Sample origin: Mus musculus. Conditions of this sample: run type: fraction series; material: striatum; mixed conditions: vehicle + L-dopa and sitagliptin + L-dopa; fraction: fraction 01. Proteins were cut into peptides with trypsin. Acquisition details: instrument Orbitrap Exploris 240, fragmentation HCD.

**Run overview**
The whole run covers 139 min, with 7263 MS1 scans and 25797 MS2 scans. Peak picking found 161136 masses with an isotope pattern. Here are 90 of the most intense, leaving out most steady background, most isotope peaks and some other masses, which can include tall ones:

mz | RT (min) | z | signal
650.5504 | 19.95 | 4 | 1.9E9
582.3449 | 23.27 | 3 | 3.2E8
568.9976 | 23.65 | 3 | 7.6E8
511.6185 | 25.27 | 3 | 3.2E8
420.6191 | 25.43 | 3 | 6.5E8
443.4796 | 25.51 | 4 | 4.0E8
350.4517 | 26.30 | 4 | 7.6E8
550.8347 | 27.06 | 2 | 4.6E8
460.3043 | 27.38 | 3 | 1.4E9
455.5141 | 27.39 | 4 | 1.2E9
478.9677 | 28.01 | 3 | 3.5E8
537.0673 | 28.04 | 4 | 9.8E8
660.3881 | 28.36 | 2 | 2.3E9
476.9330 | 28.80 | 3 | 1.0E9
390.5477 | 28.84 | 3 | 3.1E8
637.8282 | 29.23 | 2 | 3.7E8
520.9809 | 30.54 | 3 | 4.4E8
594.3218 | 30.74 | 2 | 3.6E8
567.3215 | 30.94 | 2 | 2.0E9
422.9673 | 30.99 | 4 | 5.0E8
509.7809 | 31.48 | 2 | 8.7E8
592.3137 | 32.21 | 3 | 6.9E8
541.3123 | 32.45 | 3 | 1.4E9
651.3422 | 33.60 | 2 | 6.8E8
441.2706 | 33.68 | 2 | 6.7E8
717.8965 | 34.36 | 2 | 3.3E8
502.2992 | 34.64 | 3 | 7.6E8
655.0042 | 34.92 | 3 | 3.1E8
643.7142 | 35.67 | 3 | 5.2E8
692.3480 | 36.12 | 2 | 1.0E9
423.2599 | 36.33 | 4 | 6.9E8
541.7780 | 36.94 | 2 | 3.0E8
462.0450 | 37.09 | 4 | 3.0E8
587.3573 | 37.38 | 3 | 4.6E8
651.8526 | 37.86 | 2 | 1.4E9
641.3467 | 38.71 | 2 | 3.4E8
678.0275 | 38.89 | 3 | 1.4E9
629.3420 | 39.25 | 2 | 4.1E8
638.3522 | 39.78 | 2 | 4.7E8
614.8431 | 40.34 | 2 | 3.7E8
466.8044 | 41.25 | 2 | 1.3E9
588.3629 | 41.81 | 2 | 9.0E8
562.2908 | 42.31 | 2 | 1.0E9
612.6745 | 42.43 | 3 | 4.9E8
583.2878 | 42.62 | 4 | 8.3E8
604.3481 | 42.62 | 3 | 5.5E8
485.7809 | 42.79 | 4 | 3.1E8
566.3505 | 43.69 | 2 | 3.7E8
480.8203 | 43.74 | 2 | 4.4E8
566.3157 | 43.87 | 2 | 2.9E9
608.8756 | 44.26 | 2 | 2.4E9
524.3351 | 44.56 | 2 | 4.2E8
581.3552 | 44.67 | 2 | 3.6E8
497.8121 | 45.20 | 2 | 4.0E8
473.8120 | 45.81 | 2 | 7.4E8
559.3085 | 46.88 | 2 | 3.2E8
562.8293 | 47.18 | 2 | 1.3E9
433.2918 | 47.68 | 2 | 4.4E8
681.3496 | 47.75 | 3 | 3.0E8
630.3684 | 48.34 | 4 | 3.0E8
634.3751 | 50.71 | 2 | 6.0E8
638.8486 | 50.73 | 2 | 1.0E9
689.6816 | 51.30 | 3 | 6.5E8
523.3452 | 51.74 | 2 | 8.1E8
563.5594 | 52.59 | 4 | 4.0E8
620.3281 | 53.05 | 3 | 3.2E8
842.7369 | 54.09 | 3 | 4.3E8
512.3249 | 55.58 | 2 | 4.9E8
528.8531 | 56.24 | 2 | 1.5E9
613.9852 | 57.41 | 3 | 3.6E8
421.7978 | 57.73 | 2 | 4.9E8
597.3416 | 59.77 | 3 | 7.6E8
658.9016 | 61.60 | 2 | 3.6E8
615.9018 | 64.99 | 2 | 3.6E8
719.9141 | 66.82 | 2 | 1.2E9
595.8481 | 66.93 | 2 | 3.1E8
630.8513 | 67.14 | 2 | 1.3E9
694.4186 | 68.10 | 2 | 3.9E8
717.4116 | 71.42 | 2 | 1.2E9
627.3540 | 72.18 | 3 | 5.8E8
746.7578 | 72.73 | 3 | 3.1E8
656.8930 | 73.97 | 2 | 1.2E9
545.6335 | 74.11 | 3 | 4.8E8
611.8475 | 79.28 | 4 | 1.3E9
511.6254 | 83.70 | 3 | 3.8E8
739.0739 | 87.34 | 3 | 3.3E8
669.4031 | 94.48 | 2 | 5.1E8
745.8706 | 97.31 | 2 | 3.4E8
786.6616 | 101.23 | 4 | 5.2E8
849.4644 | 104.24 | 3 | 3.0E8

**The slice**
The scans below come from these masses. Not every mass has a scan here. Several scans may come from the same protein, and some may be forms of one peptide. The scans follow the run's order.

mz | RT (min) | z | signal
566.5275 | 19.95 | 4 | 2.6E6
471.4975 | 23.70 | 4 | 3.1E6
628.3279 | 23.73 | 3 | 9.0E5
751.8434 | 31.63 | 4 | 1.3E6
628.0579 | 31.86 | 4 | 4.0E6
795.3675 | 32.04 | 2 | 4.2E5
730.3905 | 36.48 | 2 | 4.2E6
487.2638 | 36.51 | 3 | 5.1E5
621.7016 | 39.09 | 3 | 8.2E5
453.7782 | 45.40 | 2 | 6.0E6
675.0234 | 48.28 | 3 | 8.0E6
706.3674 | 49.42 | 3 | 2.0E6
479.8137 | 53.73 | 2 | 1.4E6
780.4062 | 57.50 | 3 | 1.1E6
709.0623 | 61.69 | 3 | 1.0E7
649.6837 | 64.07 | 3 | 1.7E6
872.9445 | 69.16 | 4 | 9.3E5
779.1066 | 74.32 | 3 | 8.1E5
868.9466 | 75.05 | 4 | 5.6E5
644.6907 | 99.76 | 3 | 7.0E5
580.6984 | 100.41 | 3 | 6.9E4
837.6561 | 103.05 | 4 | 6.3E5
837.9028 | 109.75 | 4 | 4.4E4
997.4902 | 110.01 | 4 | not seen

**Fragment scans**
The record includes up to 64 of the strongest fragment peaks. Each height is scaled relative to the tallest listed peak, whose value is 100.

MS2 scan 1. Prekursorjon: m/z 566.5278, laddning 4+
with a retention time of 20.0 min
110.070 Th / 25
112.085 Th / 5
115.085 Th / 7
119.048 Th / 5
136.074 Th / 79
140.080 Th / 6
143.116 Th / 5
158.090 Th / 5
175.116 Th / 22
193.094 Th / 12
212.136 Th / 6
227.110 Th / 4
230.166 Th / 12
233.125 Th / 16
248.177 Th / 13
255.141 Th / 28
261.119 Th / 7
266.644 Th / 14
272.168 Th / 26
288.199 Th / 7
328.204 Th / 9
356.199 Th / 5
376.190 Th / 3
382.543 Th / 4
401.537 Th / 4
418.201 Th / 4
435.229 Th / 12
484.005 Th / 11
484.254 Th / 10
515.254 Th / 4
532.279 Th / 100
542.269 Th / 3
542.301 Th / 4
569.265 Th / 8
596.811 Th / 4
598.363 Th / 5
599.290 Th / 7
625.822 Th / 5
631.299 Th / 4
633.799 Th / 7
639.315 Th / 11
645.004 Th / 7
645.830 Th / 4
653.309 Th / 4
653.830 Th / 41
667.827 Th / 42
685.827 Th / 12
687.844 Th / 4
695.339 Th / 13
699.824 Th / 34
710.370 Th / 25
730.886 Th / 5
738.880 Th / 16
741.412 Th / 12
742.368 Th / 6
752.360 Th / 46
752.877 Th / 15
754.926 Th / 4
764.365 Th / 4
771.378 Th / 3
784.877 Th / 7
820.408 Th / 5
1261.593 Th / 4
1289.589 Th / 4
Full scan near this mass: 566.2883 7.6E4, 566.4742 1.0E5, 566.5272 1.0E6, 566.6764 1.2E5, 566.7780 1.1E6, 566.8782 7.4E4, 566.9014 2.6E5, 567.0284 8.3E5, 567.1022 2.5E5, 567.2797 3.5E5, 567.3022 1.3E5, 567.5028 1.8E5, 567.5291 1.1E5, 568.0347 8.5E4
Assigned peaks: no ion series assigned
Proposed sequence: unassigned

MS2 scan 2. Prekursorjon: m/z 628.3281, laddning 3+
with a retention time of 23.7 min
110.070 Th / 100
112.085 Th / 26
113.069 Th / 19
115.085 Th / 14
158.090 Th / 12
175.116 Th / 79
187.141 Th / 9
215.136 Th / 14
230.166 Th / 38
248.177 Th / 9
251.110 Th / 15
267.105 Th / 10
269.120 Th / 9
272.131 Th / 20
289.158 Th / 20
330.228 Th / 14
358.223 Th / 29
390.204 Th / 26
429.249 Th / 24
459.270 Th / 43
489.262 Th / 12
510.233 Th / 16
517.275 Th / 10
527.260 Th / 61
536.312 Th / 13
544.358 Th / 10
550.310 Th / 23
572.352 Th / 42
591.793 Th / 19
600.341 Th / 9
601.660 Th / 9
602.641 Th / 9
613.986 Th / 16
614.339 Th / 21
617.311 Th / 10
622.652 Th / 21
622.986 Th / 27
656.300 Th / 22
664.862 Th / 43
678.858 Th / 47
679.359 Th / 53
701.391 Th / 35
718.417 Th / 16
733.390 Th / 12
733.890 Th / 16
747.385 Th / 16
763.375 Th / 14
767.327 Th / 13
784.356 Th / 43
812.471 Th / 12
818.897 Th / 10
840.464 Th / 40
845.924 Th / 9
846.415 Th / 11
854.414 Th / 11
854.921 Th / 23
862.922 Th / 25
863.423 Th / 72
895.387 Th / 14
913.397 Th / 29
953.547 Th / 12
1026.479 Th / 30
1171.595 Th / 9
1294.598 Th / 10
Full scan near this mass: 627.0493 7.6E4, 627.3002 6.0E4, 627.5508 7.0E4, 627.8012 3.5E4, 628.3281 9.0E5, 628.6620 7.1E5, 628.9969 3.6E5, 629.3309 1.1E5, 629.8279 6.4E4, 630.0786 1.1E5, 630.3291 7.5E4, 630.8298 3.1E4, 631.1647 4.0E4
Assigned peaks:
mz,ion
175.116,y1
289.158,y2
390.204,y3
527.260,y4
656.300,y5
784.356,y6
913.397,y7
1026.479,y8
591.793,y9++
763.375,y12++
358.223,b1
459.270,b2
572.352,b3
701.391,b4
429.249,b5++
550.310,b7++
614.339,b8++
678.858,b9++
747.385,b10++
158.090,y1-NH3
272.131,y2-NH3
510.233,y4-NH3
767.327,y6-NH3
895.387,y7-H2O
1294.598,y10-NH3
840.464,b5-NH3
953.547,b6-NH3
845.924,b12-H2O++
846.415,b12-NH3++
330.228,a1
544.358,a3
622.652,precursor-NH3+++
187.141,int. TI-CO
215.136,int. TI
267.105,int. EH
110.070,imm(H)
112.085,imm(R-NH3)
230.166,tag ion
622.986,precursor-NH3+++ isotope
679.359,b9++ isotope
Proposed sequence: [+229.1629]-QTIERLEQEHTNR
Assignment confidence: confident

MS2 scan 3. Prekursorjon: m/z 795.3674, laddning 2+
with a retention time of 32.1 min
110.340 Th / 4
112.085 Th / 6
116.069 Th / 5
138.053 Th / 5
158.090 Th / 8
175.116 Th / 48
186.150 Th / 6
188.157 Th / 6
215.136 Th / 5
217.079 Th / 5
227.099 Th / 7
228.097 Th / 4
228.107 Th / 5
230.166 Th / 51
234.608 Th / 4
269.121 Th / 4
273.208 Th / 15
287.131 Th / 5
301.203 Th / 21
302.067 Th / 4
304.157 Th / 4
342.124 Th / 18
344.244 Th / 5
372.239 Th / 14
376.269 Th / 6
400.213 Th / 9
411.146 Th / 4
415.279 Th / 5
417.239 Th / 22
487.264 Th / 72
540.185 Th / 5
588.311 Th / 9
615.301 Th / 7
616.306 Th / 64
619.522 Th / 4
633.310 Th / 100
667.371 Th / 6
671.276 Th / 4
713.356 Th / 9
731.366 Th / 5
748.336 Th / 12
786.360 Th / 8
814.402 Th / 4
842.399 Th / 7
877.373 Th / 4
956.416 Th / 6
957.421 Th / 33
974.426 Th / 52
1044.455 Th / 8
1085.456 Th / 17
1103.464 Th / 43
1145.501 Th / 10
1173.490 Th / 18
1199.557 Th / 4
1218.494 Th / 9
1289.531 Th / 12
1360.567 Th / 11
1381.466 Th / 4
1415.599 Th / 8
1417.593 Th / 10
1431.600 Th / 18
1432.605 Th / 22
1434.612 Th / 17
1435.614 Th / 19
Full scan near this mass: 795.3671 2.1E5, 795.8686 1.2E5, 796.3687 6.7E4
Assigned peaks:
mz,ion
175.116,y1
304.157,y2
417.239,y3
633.310,y5
748.336,y6
877.373,y7
974.426,y8
1103.464,y9
1218.494,y10
1289.531,y11
301.203,b1
372.239,b2
487.264,b3
616.306,b4
713.356,b5
842.399,b6
957.421,b7
1044.455,b8
1173.490,b9
158.090,y1-NH3
287.131,y2-NH3
400.213,y3-NH3
615.301,y5-H2O
956.416,y8-H2O
1085.456,y9-H2O
273.208,a1
344.244,a2
588.311,a4
814.402,a6
1145.501,a9
786.360,precursor-H2O++
217.079,int. SE
227.099,int. EP
342.124,int. DEP
671.276,int. PEDSEL
112.085,imm(R-NH3)
230.166,tag ion
Proposed sequence: [+229.1629]-AADEPEDSELER
Assignment confidence: confident

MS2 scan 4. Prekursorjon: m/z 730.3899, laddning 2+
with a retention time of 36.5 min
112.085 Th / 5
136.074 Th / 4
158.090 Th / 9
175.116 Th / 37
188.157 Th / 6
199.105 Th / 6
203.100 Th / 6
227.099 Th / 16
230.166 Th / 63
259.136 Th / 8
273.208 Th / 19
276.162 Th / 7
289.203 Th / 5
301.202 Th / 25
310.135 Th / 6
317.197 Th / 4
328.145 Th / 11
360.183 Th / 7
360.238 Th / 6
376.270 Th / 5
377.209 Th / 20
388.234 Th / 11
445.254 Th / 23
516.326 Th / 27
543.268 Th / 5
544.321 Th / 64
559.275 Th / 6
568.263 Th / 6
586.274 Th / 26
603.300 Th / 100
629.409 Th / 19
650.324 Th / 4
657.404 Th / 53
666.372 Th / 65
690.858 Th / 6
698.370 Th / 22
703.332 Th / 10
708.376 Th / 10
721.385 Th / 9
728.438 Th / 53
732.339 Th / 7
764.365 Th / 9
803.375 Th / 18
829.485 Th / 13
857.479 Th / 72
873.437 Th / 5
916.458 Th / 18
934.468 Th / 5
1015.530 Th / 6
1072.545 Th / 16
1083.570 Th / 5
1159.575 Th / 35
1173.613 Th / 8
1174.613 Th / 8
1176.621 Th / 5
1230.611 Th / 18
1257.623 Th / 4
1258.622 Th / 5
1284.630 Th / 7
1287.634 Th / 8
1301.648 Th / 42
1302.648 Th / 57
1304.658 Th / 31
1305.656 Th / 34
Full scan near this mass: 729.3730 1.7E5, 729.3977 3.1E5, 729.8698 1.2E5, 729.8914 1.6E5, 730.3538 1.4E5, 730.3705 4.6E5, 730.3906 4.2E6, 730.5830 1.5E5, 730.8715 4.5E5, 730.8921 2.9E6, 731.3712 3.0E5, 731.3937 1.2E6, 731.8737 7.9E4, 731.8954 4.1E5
Assigned peaks:
mz,ion
175.116,y1
276.162,y2
377.209,y3
603.300,y5
732.339,y6
803.375,y7
916.458,y8
1015.530,y9
1072.545,y10
1159.575,y11
301.202,b1
388.234,b2
445.254,b3
544.321,b4
657.404,b5
728.438,b6
857.479,b7
1083.570,b9
158.090,y1-NH3
259.136,y2-NH3
360.183,y3-NH3
586.274,y5-NH3
273.208,a1
360.238,a2
516.326,a4
629.409,a5
829.485,a7
721.385,precursor-H2O++
199.105,int. EP-CO
203.100,int. TT
227.099,int. EP
310.135,int. PET-H2O
328.145,int. PET
112.085,imm(R-NH3)
230.166,tag ion
Proposed sequence: [+229.1629]-ASGVIAEPETTR
Assignment confidence: confident

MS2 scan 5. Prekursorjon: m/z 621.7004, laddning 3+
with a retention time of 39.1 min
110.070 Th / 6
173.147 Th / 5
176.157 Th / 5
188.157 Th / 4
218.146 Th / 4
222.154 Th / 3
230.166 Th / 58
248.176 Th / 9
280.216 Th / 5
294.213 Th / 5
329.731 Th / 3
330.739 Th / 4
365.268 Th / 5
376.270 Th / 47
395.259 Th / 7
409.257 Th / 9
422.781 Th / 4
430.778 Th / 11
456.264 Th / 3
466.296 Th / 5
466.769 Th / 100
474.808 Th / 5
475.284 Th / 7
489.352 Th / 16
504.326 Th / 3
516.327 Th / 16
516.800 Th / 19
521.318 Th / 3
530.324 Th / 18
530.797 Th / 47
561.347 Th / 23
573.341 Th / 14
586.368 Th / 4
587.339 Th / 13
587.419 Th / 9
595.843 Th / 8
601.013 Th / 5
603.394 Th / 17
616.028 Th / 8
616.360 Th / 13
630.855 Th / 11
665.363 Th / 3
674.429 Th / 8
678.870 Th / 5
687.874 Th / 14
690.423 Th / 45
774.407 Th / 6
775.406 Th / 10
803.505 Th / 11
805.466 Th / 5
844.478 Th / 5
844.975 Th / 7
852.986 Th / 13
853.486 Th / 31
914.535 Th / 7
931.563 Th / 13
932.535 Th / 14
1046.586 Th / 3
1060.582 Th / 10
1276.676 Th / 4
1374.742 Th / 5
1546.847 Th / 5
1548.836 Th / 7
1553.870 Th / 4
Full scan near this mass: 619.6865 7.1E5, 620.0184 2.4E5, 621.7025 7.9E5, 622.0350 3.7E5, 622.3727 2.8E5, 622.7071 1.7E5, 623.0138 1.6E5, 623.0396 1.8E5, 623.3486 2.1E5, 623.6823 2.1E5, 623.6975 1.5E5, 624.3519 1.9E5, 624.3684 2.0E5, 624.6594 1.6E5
Assigned peaks:
mz,ion
376.270,y1
489.352,y2
603.394,y3
690.423,y4
803.505,y5
931.563,y6
1046.586,y7
1276.676,y9
587.419,b1
294.213,b1++
409.257,b3++
932.535,b4
466.769,b4++
1060.582,b5
530.797,b5++
587.339,b6++
630.855,b7++
1374.742,b8
687.874,b8++
586.368,y3-NH3
678.870,b8-H2O++
616.028,precursor-NH3+++
230.166,tag ion
616.360,precursor-NH3+++ isotope
Proposed sequence: [+229.1629]-K[+229.1629]TQ[+0.9840]DQISNIK[+229.1629]
Assignment confidence: fairly confident

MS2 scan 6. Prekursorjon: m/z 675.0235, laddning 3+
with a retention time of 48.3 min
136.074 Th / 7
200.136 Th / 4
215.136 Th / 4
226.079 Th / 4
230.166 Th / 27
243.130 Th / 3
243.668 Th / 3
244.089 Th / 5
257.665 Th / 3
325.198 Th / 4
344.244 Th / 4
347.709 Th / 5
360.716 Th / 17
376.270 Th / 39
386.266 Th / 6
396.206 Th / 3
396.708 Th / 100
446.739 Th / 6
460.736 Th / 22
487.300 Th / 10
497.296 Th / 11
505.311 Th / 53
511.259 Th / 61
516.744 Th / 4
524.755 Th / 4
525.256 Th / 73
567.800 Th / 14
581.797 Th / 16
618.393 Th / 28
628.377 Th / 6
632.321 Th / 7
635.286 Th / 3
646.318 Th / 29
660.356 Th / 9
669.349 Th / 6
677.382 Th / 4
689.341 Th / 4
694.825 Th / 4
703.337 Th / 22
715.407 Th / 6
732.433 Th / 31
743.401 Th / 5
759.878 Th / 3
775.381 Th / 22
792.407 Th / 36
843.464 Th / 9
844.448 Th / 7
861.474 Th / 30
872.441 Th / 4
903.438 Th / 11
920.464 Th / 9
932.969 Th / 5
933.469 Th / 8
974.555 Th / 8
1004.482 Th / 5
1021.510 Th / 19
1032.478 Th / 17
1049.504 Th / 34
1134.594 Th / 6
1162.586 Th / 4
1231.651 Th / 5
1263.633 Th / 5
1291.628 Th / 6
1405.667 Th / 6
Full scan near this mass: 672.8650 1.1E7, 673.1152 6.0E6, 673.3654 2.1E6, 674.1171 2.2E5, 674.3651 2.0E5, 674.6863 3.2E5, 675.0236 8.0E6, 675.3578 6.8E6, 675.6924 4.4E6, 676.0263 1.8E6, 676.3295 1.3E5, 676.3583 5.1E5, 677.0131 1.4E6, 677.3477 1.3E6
Assigned peaks:
mz,ion
376.270,y1
505.311,y2
618.393,y3
732.433,y4
861.474,y5
974.555,y6
1231.651,y8
386.266,b1
257.665,b2++
677.382,b3
792.407,b4
396.708,b4++
920.464,b5
460.736,b5++
1049.504,b6
525.256,b6++
1162.586,b7
581.797,b7++
1291.628,b8
646.318,b8++
1405.667,b9
703.337,b9++
759.878,b10++
487.300,y2-H2O
715.407,y4-NH3
843.464,y5-H2O
844.448,y5-NH3
497.296,b2-NH3
660.356,b3-NH3
775.381,b4-NH3
903.438,b5-NH3
1032.478,b6-NH3
516.744,b6-NH3++
694.825,b9-NH3++
1021.510,a6
1134.594,a7
1263.633,a8
669.349,precursor-NH3+++
215.136,int. EI-CO
243.130,int. EI
244.089,int. DQ
136.074,imm(Y)
230.166,tag ion
Proposed sequence: [+229.1629]-RQYDQEIENLEK[+229.1629]
Assignment confidence: confident

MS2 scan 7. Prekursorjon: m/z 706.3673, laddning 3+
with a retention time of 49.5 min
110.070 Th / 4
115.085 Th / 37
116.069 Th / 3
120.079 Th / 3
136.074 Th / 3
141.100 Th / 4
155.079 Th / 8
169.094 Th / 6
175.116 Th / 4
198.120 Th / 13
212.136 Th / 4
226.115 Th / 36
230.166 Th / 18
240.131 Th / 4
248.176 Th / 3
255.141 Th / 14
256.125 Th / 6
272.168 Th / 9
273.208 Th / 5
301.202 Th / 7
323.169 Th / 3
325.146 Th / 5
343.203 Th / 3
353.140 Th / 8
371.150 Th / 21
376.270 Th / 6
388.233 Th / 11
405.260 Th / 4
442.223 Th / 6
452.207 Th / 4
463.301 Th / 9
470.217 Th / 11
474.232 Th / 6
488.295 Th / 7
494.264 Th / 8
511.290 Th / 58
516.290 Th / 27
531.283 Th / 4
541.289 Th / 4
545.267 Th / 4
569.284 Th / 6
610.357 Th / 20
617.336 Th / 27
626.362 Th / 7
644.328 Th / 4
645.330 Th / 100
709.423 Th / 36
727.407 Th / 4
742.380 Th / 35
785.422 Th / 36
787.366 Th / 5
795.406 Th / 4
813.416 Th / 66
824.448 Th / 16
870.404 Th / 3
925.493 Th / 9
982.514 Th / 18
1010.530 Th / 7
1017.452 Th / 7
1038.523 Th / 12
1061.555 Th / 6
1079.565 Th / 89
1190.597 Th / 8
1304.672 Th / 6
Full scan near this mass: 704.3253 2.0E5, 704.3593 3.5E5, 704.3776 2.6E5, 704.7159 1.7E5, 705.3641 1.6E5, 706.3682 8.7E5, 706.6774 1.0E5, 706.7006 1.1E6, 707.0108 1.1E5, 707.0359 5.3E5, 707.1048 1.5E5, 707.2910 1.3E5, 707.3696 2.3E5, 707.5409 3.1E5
Assigned peaks:
mz,ion
175.116,y1
272.168,y2
343.203,y3
511.290,y5
610.357,y6
709.423,y7
824.448,y8
925.493,y9
982.514,y10
1079.565,y11
1304.672,y13
301.202,b1
388.233,b2
516.290,b3
645.330,b4
742.380,b5
813.416,b6
1038.523,b8
255.141,y2-NH3
494.264,y5-NH3
1061.555,y11-H2O
531.283,y11-H2O++
1190.597,y12-NH3
644.328,y13-NH3++
795.406,b6-H2O
273.208,a1
488.295,a3
617.336,a4
785.422,a6
1010.530,a8
141.100,int. PA-CO
155.079,int. PG
169.094,int. PA
198.120,int. PQ-CO
226.115,int. PQ
240.131,int. PAA
256.125,int. PGT
371.150,int. PGTD
470.217,int. PGTDV
569.284,int. PGTDVV
230.166,tag ion
Proposed sequence: [+229.1629]-ASQEPAPQPGTDVVPAAPR
Assignment confidence: confident

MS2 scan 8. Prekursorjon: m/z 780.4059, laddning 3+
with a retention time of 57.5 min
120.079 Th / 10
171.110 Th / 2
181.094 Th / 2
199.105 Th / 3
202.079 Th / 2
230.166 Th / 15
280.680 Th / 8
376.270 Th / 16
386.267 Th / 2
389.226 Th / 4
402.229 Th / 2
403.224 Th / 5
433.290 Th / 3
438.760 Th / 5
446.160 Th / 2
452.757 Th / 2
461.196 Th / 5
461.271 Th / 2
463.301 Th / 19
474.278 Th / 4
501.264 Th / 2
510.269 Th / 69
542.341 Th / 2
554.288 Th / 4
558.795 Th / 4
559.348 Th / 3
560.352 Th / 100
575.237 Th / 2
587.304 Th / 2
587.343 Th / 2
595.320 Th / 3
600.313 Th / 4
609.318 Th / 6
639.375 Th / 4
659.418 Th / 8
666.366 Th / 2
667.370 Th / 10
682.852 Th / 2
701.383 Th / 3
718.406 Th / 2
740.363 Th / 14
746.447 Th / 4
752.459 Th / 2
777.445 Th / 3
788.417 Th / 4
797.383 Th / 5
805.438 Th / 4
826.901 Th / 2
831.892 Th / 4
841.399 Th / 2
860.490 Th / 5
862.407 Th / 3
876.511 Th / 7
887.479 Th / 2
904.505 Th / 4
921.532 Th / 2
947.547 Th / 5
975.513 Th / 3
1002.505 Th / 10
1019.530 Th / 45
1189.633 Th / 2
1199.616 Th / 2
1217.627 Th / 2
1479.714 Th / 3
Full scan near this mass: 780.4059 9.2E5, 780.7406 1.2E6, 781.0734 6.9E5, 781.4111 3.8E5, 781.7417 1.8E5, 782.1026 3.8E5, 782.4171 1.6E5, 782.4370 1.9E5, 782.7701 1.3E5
Assigned peaks:
mz,ion
376.270,y1
463.301,y2
560.352,y3
280.680,y3++
659.418,y4
746.447,y5
860.490,y6
975.513,y7
386.267,b1
718.406,b4
805.438,b5
403.224,b5++
904.505,b6
452.757,b6++
1019.530,b7
510.269,b7++
558.795,b8++
1217.627,b9
609.318,b9++
682.852,b10++
1479.714,b11
740.363,b11++
797.383,b12++
542.341,y3-H2O
587.343,b3-NH3
701.383,b4-NH3
788.417,b5-NH3
887.479,b6-NH3
1002.505,b7-NH3
501.264,b7-H2O++
1199.616,b9-H2O
600.313,b9-H2O++
831.892,b13-H2O++
777.445,a5
876.511,a6
1189.633,a9
171.110,int. PT-CO
181.094,int. PT-H2O
199.105,int. PT
202.079,int. NS
461.196,int. DPTF
575.237,int. PTFDN
120.079,imm(F)
230.166,tag ion
Proposed sequence: [+229.1629]-RAFNSVDPTFDNSVPSK[+229.1629]
Assignment confidence: confident

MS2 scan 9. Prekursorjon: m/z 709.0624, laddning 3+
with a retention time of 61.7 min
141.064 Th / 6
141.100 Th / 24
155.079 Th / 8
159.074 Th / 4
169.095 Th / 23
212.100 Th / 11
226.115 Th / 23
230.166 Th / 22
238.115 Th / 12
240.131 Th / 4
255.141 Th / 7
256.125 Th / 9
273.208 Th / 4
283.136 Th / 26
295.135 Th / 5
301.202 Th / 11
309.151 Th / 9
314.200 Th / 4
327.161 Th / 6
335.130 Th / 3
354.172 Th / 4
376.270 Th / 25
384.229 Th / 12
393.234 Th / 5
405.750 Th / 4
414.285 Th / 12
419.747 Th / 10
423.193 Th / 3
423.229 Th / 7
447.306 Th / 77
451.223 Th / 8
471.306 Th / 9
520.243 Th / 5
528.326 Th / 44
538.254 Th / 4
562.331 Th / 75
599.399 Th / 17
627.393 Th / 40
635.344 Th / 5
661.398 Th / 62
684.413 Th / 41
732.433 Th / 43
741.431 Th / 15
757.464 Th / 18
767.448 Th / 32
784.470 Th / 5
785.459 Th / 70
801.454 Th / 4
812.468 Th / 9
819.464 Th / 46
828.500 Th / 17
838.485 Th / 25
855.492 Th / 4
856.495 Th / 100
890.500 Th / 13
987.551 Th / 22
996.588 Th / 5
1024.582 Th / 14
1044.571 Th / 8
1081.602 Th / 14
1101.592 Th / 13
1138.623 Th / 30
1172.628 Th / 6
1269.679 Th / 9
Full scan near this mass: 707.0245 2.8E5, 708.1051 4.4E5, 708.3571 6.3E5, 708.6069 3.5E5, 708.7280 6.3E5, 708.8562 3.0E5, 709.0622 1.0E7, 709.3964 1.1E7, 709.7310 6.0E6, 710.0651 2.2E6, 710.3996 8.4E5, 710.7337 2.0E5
Assigned peaks:
mz,ion
376.270,y1
447.306,y2
562.331,y3
661.398,y4
732.433,y5
819.464,y6
890.500,y7
987.551,y8
1044.571,y9
1101.592,y10
1172.628,y11
1269.679,y12
635.344,y12++
301.202,b1
414.285,b2
471.306,b3
528.326,b4
627.393,b5
684.413,b6
785.459,b7
856.495,b8
1024.582,b10
1081.602,b11
1138.623,b12
801.454,y6-H2O
767.448,b7-H2O
838.485,b8-H2O
273.208,a1
599.399,a5
757.464,a7
828.500,a8
996.588,a10
141.064,int. GT-H2O
141.100,int. AP-CO
155.079,int. GP
159.074,int. GT
169.095,int. AP
212.100,int. GGP
226.115,int. PAG
238.115,int. PAS-H2O
240.131,int. APA
256.125,int. PAS
283.136,int. PAGG
327.161,int. GTAP
451.223,int. PAGGPA
230.166,tag ion
Proposed sequence: [+229.1629]-ALGGVGTAPAGGPASAVDAK[+229.1629]
Assignment confidence: confident

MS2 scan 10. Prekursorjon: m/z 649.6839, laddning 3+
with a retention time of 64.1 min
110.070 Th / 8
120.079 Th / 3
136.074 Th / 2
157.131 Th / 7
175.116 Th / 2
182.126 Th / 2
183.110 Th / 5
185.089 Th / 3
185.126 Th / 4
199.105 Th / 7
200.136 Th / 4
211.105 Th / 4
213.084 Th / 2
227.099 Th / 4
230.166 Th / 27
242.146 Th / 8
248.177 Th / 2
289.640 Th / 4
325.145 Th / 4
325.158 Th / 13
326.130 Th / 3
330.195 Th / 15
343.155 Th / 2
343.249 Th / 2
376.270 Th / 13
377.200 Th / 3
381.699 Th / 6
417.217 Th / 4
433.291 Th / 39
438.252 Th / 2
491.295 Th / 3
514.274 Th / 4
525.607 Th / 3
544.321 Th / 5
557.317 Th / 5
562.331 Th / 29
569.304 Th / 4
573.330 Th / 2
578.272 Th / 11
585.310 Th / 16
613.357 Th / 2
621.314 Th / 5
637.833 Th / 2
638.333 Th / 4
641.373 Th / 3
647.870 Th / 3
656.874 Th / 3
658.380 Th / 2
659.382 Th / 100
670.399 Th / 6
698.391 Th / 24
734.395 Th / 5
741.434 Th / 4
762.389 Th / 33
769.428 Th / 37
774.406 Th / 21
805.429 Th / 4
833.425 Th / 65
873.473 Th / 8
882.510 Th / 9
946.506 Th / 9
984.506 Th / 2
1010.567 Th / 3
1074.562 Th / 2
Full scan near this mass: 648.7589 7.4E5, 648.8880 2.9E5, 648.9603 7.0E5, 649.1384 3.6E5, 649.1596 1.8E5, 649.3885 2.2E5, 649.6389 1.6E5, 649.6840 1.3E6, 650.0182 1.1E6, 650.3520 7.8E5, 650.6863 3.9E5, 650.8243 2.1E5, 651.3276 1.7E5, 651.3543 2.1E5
Assigned peaks:
mz,ion
376.270,y1
433.291,y2
562.331,y3
659.382,y4
330.195,y4++
774.406,y5
873.473,y6
377.200,b1
578.272,b3
762.389,b5
833.425,b6
946.506,b7
1074.562,b8
544.321,y3-H2O
641.373,y4-H2O
984.506,y7-NH3
514.274,b3-CH4SO
585.310,b4-CH4SO
698.391,b5-CH4SO
769.428,b6-CH4SO
882.510,b7-CH4SO
1010.567,b8-CH4SO
734.395,a5
805.429,a6
157.131,int. AL-CO
185.089,int. DP-CO
185.126,int. AL
199.105,int. PE-CO
213.084,int. DP
227.099,int. PE
242.146,int. IQ
343.155,int. QVD
230.166,tag ion
Proposed sequence: [+229.1629]-M[+15.9949]SNALAIQVDPEGK[+229.1629]
Assignment confidence: confident

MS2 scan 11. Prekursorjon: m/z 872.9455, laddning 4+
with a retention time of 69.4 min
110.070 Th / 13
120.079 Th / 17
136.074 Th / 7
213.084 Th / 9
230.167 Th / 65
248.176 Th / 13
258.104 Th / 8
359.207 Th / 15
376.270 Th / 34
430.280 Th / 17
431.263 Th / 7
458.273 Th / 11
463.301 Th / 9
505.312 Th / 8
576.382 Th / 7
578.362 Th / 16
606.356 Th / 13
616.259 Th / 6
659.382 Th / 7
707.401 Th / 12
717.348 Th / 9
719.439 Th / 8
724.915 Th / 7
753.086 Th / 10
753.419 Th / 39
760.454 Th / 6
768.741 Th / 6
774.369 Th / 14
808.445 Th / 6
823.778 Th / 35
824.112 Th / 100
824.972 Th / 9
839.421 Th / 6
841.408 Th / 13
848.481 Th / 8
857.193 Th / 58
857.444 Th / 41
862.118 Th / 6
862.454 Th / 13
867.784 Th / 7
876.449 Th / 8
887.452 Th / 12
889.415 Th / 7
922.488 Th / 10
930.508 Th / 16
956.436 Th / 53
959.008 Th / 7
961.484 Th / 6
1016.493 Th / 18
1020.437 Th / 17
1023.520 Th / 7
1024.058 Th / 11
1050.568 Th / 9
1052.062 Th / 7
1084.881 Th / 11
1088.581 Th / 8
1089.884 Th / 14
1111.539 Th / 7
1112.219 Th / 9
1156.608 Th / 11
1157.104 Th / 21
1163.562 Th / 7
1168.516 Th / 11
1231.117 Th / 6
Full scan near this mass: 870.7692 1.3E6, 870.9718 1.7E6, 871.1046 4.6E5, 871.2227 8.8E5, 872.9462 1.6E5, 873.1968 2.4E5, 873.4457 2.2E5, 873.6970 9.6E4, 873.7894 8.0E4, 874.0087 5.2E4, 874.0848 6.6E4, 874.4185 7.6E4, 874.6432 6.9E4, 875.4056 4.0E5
Assigned peaks:
mz,ion
376.270,y1
505.312,y2
606.356,y3
719.439,y4
848.481,y5
930.508,y12++
753.086,y15+++
823.778,y17+++
862.118,y18+++
359.207,b1
458.273,b2
1020.437,b7
841.408,b6-CH4SO
956.436,b7-CH4SO
1168.516,b9-CH4SO
430.280,a2
230.167,tag ion
824.112,y17+++ isotope
862.454,y18+++ isotope
Proposed sequence: [+229.1629]-EVM[+15.9949]NADDPDLQRPDEEAIK[+229.1629]EITEK[+229.1629]
Assignment confidence: fairly confident

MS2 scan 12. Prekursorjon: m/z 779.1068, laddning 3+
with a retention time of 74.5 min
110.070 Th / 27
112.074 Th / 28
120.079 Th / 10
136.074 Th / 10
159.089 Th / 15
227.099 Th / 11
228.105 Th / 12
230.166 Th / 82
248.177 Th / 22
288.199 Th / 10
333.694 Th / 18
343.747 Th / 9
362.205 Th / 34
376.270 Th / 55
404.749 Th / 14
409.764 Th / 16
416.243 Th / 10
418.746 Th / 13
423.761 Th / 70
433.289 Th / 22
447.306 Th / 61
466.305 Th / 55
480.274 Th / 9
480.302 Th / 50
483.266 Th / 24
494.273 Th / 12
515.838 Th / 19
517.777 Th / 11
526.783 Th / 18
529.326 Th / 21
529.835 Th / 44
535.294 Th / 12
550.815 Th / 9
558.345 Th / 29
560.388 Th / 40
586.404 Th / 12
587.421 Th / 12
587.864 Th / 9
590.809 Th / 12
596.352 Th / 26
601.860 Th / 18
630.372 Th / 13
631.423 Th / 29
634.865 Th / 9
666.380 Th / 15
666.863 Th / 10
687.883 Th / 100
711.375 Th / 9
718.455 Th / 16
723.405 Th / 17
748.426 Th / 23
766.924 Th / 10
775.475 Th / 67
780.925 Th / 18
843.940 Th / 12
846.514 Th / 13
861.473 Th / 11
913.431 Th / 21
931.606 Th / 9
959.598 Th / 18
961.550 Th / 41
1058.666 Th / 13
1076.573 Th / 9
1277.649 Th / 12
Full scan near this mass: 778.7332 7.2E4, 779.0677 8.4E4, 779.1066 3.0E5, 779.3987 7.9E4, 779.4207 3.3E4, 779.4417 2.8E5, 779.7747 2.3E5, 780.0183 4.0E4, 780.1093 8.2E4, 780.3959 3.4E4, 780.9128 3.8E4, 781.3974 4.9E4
Assigned peaks:
mz,ion
376.270,y1
447.306,y2
560.388,y3
631.423,y4
718.455,y5
775.475,y6
961.550,y7
1076.573,y8
1277.649,y11
587.421,b1
343.747,b2++
846.514,b3
423.761,b3++
959.598,b4
480.302,b4++
1058.666,b5
529.835,b5++
558.345,b6++
601.860,b7++
630.372,b8++
687.883,b9++
780.925,b10++
843.940,b12-H2O++
931.606,a4
159.089,imm(W)
230.166,tag ion
Proposed sequence: [+229.1629]-K[+229.1629]VC[+57.0215]IVGSGN[+0.9840]WGSAIAK[+229.1629]
Assignment confidence: confident

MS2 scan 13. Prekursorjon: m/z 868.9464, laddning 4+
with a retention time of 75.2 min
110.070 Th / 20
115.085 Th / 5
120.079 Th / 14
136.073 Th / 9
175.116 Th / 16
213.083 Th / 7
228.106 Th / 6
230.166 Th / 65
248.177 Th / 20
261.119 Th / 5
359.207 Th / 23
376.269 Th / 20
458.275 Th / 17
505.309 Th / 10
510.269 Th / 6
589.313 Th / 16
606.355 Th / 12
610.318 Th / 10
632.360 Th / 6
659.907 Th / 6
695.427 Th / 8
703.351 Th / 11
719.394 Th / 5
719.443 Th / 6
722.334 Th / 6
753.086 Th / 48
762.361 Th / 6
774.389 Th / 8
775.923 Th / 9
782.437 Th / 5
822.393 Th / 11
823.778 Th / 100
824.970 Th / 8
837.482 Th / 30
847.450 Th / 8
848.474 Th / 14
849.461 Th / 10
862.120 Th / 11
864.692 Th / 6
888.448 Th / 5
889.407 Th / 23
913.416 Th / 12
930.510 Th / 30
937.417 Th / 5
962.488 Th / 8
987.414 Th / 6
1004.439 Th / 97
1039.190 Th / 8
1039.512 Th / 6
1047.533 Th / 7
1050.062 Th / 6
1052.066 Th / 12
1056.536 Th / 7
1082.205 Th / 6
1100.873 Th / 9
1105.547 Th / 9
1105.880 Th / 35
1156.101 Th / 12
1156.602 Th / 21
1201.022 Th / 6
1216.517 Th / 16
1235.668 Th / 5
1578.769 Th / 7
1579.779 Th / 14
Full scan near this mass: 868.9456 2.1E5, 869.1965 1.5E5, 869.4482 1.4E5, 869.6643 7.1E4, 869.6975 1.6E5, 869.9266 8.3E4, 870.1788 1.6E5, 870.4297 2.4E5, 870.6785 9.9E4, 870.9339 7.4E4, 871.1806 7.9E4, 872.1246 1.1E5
Against scan 11, this peptide measures about 16.00 Da lighter. Shared peaks include that scan's y2, y3, y4, y5, y12++, y15+++, y17+++ and y18+++. Moved by the same mass: scan 11's b7 to 1004.439.
Assigned peaks:
mz,ion
376.269,y1
505.309,y2
606.355,y3
719.443,y4
848.474,y5
659.907,y7++
695.427,y8++
930.510,y12++
753.086,y15+++
823.778,y17+++
862.120,y18+++
359.207,b1
458.275,b2
589.313,b3
703.351,b4
774.389,b5
889.407,b6
1004.439,b7
1216.517,b9
913.416,b14++
987.414,b7-NH3
864.692,precursor-NH3++++
213.083,int. DP
610.318,int. PDLQR
230.166,tag ion
Proposed sequence: [+229.1629]-EVMNADDPDLQRPDEEAIK[+229.1629]EITEK[+229.1629]
Assignment confidence: confident

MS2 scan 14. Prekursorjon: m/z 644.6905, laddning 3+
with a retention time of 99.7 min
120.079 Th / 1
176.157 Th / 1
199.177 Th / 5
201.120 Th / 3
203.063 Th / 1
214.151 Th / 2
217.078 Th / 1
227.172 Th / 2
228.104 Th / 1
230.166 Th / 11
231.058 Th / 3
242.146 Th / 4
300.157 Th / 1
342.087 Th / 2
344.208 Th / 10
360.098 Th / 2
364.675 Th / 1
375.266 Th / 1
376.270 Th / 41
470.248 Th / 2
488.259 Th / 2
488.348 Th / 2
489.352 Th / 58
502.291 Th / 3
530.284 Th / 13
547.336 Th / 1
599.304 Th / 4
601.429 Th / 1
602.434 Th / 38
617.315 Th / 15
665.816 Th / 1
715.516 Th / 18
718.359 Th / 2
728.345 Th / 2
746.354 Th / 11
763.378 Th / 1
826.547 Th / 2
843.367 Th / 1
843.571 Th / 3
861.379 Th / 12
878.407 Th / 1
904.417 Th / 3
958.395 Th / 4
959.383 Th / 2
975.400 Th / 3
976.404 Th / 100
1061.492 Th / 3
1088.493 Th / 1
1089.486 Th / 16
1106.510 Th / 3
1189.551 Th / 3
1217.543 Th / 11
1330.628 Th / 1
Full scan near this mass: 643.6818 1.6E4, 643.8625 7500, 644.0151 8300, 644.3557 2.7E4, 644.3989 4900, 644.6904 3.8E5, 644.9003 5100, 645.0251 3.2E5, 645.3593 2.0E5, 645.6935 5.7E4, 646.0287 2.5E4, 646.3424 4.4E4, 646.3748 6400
Assigned peaks:
mz,ion
376.270,y1
489.352,y2
602.434,y3
715.516,y4
843.571,y5
344.208,b1
530.284,b2
617.315,b3
746.354,b4
861.379,b5
976.404,b6
1089.486,b7
1217.543,b8
1330.628,b9
826.547,y5-NH3
599.304,b3-H2O
728.345,b4-H2O
843.367,b5-H2O
958.395,b6-H2O
959.383,b6-NH3
502.291,a2
718.359,a4
1061.492,a7
1189.551,a8
199.177,int. LL-CO
203.063,int. DD-CO
214.151,int. LQ-CO
217.078,int. SE
227.172,int. LL
231.058,int. DD
242.146,int. LQ
342.087,int. EDD-H2O
360.098,int. EDD
230.166,tag ion
Proposed sequence: [+229.1629]-NWSEDDLQLLIK[+229.1629]
Assignment confidence: confident

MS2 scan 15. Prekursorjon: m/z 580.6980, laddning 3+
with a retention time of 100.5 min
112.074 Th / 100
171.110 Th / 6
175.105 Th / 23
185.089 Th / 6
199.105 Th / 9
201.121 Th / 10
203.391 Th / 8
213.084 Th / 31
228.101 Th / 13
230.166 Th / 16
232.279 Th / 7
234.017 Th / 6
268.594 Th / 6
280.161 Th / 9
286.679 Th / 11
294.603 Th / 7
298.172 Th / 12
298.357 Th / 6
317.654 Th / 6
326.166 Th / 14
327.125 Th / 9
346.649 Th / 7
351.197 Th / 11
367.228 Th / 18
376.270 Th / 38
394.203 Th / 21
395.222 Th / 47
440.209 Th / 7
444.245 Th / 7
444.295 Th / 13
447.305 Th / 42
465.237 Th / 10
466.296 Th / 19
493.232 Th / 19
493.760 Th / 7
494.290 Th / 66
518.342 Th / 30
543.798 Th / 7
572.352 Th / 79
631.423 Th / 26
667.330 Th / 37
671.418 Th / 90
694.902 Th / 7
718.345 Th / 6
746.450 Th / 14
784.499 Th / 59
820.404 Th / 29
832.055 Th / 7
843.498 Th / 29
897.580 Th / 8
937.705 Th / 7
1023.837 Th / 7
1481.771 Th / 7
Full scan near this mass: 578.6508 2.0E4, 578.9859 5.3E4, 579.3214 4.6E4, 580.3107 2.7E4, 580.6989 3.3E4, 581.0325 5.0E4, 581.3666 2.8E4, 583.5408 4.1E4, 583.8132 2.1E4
Assigned peaks:
mz,ion
376.270,y1
447.305,y2
518.342,y3
631.423,y4
746.450,y5
843.498,y6
444.295,b2
572.352,b3
671.418,b4
784.499,b5
897.580,b6
326.166,int. LPD
230.166,tag ion
Proposed sequence: [+229.1629]-TLQVLLPDLAAK[+229.1629]
Assignment confidence: confident

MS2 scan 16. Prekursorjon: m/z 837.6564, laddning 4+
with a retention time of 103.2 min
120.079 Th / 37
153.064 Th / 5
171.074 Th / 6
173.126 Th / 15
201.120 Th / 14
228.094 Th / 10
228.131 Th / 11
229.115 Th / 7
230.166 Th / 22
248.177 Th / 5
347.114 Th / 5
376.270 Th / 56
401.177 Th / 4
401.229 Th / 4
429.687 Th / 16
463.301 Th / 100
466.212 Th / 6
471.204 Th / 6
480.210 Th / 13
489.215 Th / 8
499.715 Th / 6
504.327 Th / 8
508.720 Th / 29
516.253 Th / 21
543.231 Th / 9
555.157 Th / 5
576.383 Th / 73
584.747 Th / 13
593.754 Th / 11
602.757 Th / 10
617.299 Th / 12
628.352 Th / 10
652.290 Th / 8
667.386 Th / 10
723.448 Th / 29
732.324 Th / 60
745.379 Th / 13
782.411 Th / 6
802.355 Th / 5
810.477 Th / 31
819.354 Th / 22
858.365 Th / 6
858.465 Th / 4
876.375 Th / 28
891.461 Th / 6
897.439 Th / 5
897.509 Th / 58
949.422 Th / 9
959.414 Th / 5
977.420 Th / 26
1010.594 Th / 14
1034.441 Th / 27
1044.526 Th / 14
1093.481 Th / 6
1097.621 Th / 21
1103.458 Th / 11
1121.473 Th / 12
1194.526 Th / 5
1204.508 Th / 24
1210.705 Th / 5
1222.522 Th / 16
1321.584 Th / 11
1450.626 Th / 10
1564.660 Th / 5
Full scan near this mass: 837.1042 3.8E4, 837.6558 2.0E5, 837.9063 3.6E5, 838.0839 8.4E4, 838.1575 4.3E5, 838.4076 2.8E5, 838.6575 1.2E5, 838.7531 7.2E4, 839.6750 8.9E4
Assigned peaks:
mz,ion
376.270,y1
463.301,y2
576.383,y3
723.448,y4
810.477,y5
897.509,y6
1010.594,y7
1097.621,y8
1210.705,y9
401.229,b2
516.253,b3
617.299,b4
732.324,b5
819.354,b6
876.375,b7
977.420,b8
1034.441,b9
1121.473,b10
1222.522,b11
1321.584,b12
1450.626,b13
1564.660,b14
858.365,b7-H2O
959.414,b8-H2O
1103.458,b10-H2O
1204.508,b11-H2O
949.422,a8
1093.481,a10
1194.526,a11
173.126,int. TV-CO
201.120,int. TV
228.131,int. LN
229.115,int. VE
347.114,int. SSGD
120.079,imm(F)
230.166,tag ion
Proposed sequence: [+229.1629]-GNDTDSGTGSTVENSSGDLNLSISSFLSK[+229.1629]
Assignment confidence: confident

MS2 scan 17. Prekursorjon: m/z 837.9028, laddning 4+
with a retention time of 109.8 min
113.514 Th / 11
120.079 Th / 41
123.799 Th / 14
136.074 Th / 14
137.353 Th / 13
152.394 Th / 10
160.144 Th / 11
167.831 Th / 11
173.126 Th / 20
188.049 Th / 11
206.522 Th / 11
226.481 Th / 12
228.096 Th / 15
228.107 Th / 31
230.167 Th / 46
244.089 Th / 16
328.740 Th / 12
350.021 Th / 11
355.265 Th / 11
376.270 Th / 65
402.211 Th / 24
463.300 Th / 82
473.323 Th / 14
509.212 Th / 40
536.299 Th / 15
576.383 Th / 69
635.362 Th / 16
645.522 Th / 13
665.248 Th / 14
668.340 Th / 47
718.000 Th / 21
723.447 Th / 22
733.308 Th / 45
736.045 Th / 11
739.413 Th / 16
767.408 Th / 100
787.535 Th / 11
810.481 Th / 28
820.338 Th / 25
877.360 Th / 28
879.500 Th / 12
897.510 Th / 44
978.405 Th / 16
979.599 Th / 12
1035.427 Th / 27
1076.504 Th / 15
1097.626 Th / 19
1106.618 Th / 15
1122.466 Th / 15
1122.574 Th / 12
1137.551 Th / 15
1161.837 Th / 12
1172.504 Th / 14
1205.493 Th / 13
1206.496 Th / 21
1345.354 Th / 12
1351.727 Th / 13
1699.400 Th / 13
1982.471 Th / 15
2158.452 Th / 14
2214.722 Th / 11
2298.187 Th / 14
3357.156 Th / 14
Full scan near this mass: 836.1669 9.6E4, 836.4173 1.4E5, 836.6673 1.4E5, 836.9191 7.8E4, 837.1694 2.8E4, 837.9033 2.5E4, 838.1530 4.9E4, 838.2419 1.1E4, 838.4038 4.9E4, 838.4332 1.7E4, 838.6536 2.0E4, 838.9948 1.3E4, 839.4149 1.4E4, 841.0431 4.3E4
Relative to scan 16, this peptide measures about 0.99 Da heavier. Recurring here: scan 16's y1, y2, y3, y4, y5, y6 and y8. Shifted by that mass: scan 16's b2 to 402.211, b5 to 733.308, b6 to 820.338, b7 to 877.360, b8 to 978.405.
Assigned peaks:
mz,ion
376.270,y1
463.300,y2
576.383,y3
723.447,y4
810.481,y5
897.510,y6
1097.626,y8
402.211,b2
733.308,b5
820.338,b6
877.360,b7
978.405,b8
1035.427,b9
1122.466,b10
879.500,y6-H2O
1205.493,b11-H2O
244.089,int. EN
120.079,imm(F)
230.167,tag ion
Proposed sequence: [+229.1629]-GN[+0.9840]DTDSGTGSTVENSSGDLNLSISSFLSK[+229.1629]
Assignment confidence: fairly confident

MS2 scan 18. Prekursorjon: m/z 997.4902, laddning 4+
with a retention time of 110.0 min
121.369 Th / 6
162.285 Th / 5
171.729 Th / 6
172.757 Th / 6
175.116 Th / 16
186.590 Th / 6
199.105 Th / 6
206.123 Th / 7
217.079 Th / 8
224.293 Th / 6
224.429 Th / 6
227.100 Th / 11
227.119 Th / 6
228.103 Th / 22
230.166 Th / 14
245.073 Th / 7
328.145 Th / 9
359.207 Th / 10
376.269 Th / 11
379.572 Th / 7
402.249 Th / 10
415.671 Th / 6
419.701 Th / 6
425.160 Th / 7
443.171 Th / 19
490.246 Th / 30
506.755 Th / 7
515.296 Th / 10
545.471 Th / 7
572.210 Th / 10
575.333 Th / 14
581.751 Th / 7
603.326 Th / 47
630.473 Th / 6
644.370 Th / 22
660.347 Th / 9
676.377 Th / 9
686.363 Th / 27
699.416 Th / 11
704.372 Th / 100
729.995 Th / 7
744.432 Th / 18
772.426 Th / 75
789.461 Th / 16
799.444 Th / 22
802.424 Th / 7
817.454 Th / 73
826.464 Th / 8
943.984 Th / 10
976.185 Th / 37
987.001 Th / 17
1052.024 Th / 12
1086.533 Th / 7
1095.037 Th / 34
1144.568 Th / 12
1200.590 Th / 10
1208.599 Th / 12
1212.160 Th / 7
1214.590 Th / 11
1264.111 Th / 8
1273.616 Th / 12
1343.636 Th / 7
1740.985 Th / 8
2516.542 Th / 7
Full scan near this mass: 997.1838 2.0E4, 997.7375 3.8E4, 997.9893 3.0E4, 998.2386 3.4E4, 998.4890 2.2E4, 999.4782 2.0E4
Assigned peaks:
mz,ion
175.116,y1
802.424,y8
987.001,y18++
1095.037,y20++
1144.568,y21++
1208.599,y22++
402.249,b2
644.370,b4
772.426,b5
1214.590,b9
1343.636,b10
1086.533,y20-NH3++
1264.111,y23-H2O++
744.432,a5
328.145,int. PET
443.171,int. PETD
572.210,int. PETDE
230.166,tag ion
Proposed sequence: [+229.1629]-ATLEQPETDEVEQVSESNSIEELERLVVTGAEAR
Assignment confidence: fairly confident

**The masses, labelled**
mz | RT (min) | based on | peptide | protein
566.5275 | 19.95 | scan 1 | no label | -
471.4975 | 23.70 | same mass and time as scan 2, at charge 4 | [+229.1629]-QTIERLEQEHTNR | Slk
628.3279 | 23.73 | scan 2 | [+229.1629]-QTIERLEQEHTNR | Slk
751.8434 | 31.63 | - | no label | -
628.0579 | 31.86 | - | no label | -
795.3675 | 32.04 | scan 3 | [+229.1629]-AADEPEDSELER | Lmtk3
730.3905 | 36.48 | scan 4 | [+229.1629]-ASGVIAEPETTR | Ppm1k
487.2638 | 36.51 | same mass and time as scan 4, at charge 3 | [+229.1629]-ASGVIAEPETTR | Ppm1k
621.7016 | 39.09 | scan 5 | [+229.1629]-K[+229.1629]TQ[+0.9840]DQISNIK[+229.1629] | Lasp1
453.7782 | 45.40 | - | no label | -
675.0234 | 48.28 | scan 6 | [+229.1629]-RQYDQEIENLEK[+229.1629] | Slk
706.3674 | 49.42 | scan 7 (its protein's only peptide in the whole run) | [+229.1629]-ASQEPAPQPGTDVVPAAPR | Flywch2 (rests on one peptide)
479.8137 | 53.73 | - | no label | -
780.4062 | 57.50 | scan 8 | [+229.1629]-RAFNSVDPTFDNSVPSK[+229.1629] | Dnajc2
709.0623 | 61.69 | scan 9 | [+229.1629]-ALGGVGTAPAGGPASAVDAK[+229.1629] | Lmtk3
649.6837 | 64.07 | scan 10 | [+229.1629]-M[+15.9949]SNALAIQVDPEGK[+229.1629] | Snw1
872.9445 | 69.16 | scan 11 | [+229.1629]-EVM[+15.9949]NADDPDLQRPDEEAIK[+229.1629]EITEK[+229.1629] | Snw1
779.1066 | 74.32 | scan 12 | [+229.1629]-K[+229.1629]VC[+57.0215]IVGSGN[+0.9840]WGSAIAK[+229.1629] | Gpd1
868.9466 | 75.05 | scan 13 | [+229.1629]-EVMNADDPDLQRPDEEAIK[+229.1629]EITEK[+229.1629] | Snw1
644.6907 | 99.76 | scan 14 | [+229.1629]-NWSEDDLQLLIK[+229.1629] | Dnajc2
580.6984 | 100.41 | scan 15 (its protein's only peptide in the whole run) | [+229.1629]-TLQVLLPDLAAK[+229.1629] | Atr (rests on one peptide)
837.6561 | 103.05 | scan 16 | [+229.1629]-GNDTDSGTGSTVENSSGDLNLSISSFLSK[+229.1629] | Slk
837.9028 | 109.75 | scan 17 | [+229.1629]-GN[+0.9840]DTDSGTGSTVENSSGDLNLSISSFLSK[+229.1629] | Slk
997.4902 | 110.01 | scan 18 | [+229.1629]-ATLEQPETDEVEQVSESNSIEELERLVVTGAEAR | Slk

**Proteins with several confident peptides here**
- Scans 2, 6, 16, 17 and 18: 4 peptides of STE20-like serine/threonine-protein kinase (Slk, O54988). These scans cover residues 629-662, 743-771, 870-881 and 885-897 of its 1233 residues.
- Scans 3 and 9: 2 peptides of Serine/threonine-protein kinase LMTK3 (Lmtk3, Q5XJV6). These scans cover residues 1089-1108 and 1299-1310 of its 1424 residues.
- Scans 8 and 14: 2 peptides of DnaJ homolog subfamily C member 2 (Dnajc2, P54103). These scans cover residues 155-171 and 453-464 of its 621 residues.
- Scans 10, 11 and 13: 2 peptides of SNW domain-containing protein 1 (Snw1, Q9CSN1). These scans cover residues 82-95 and 123-146 of its 536 residues.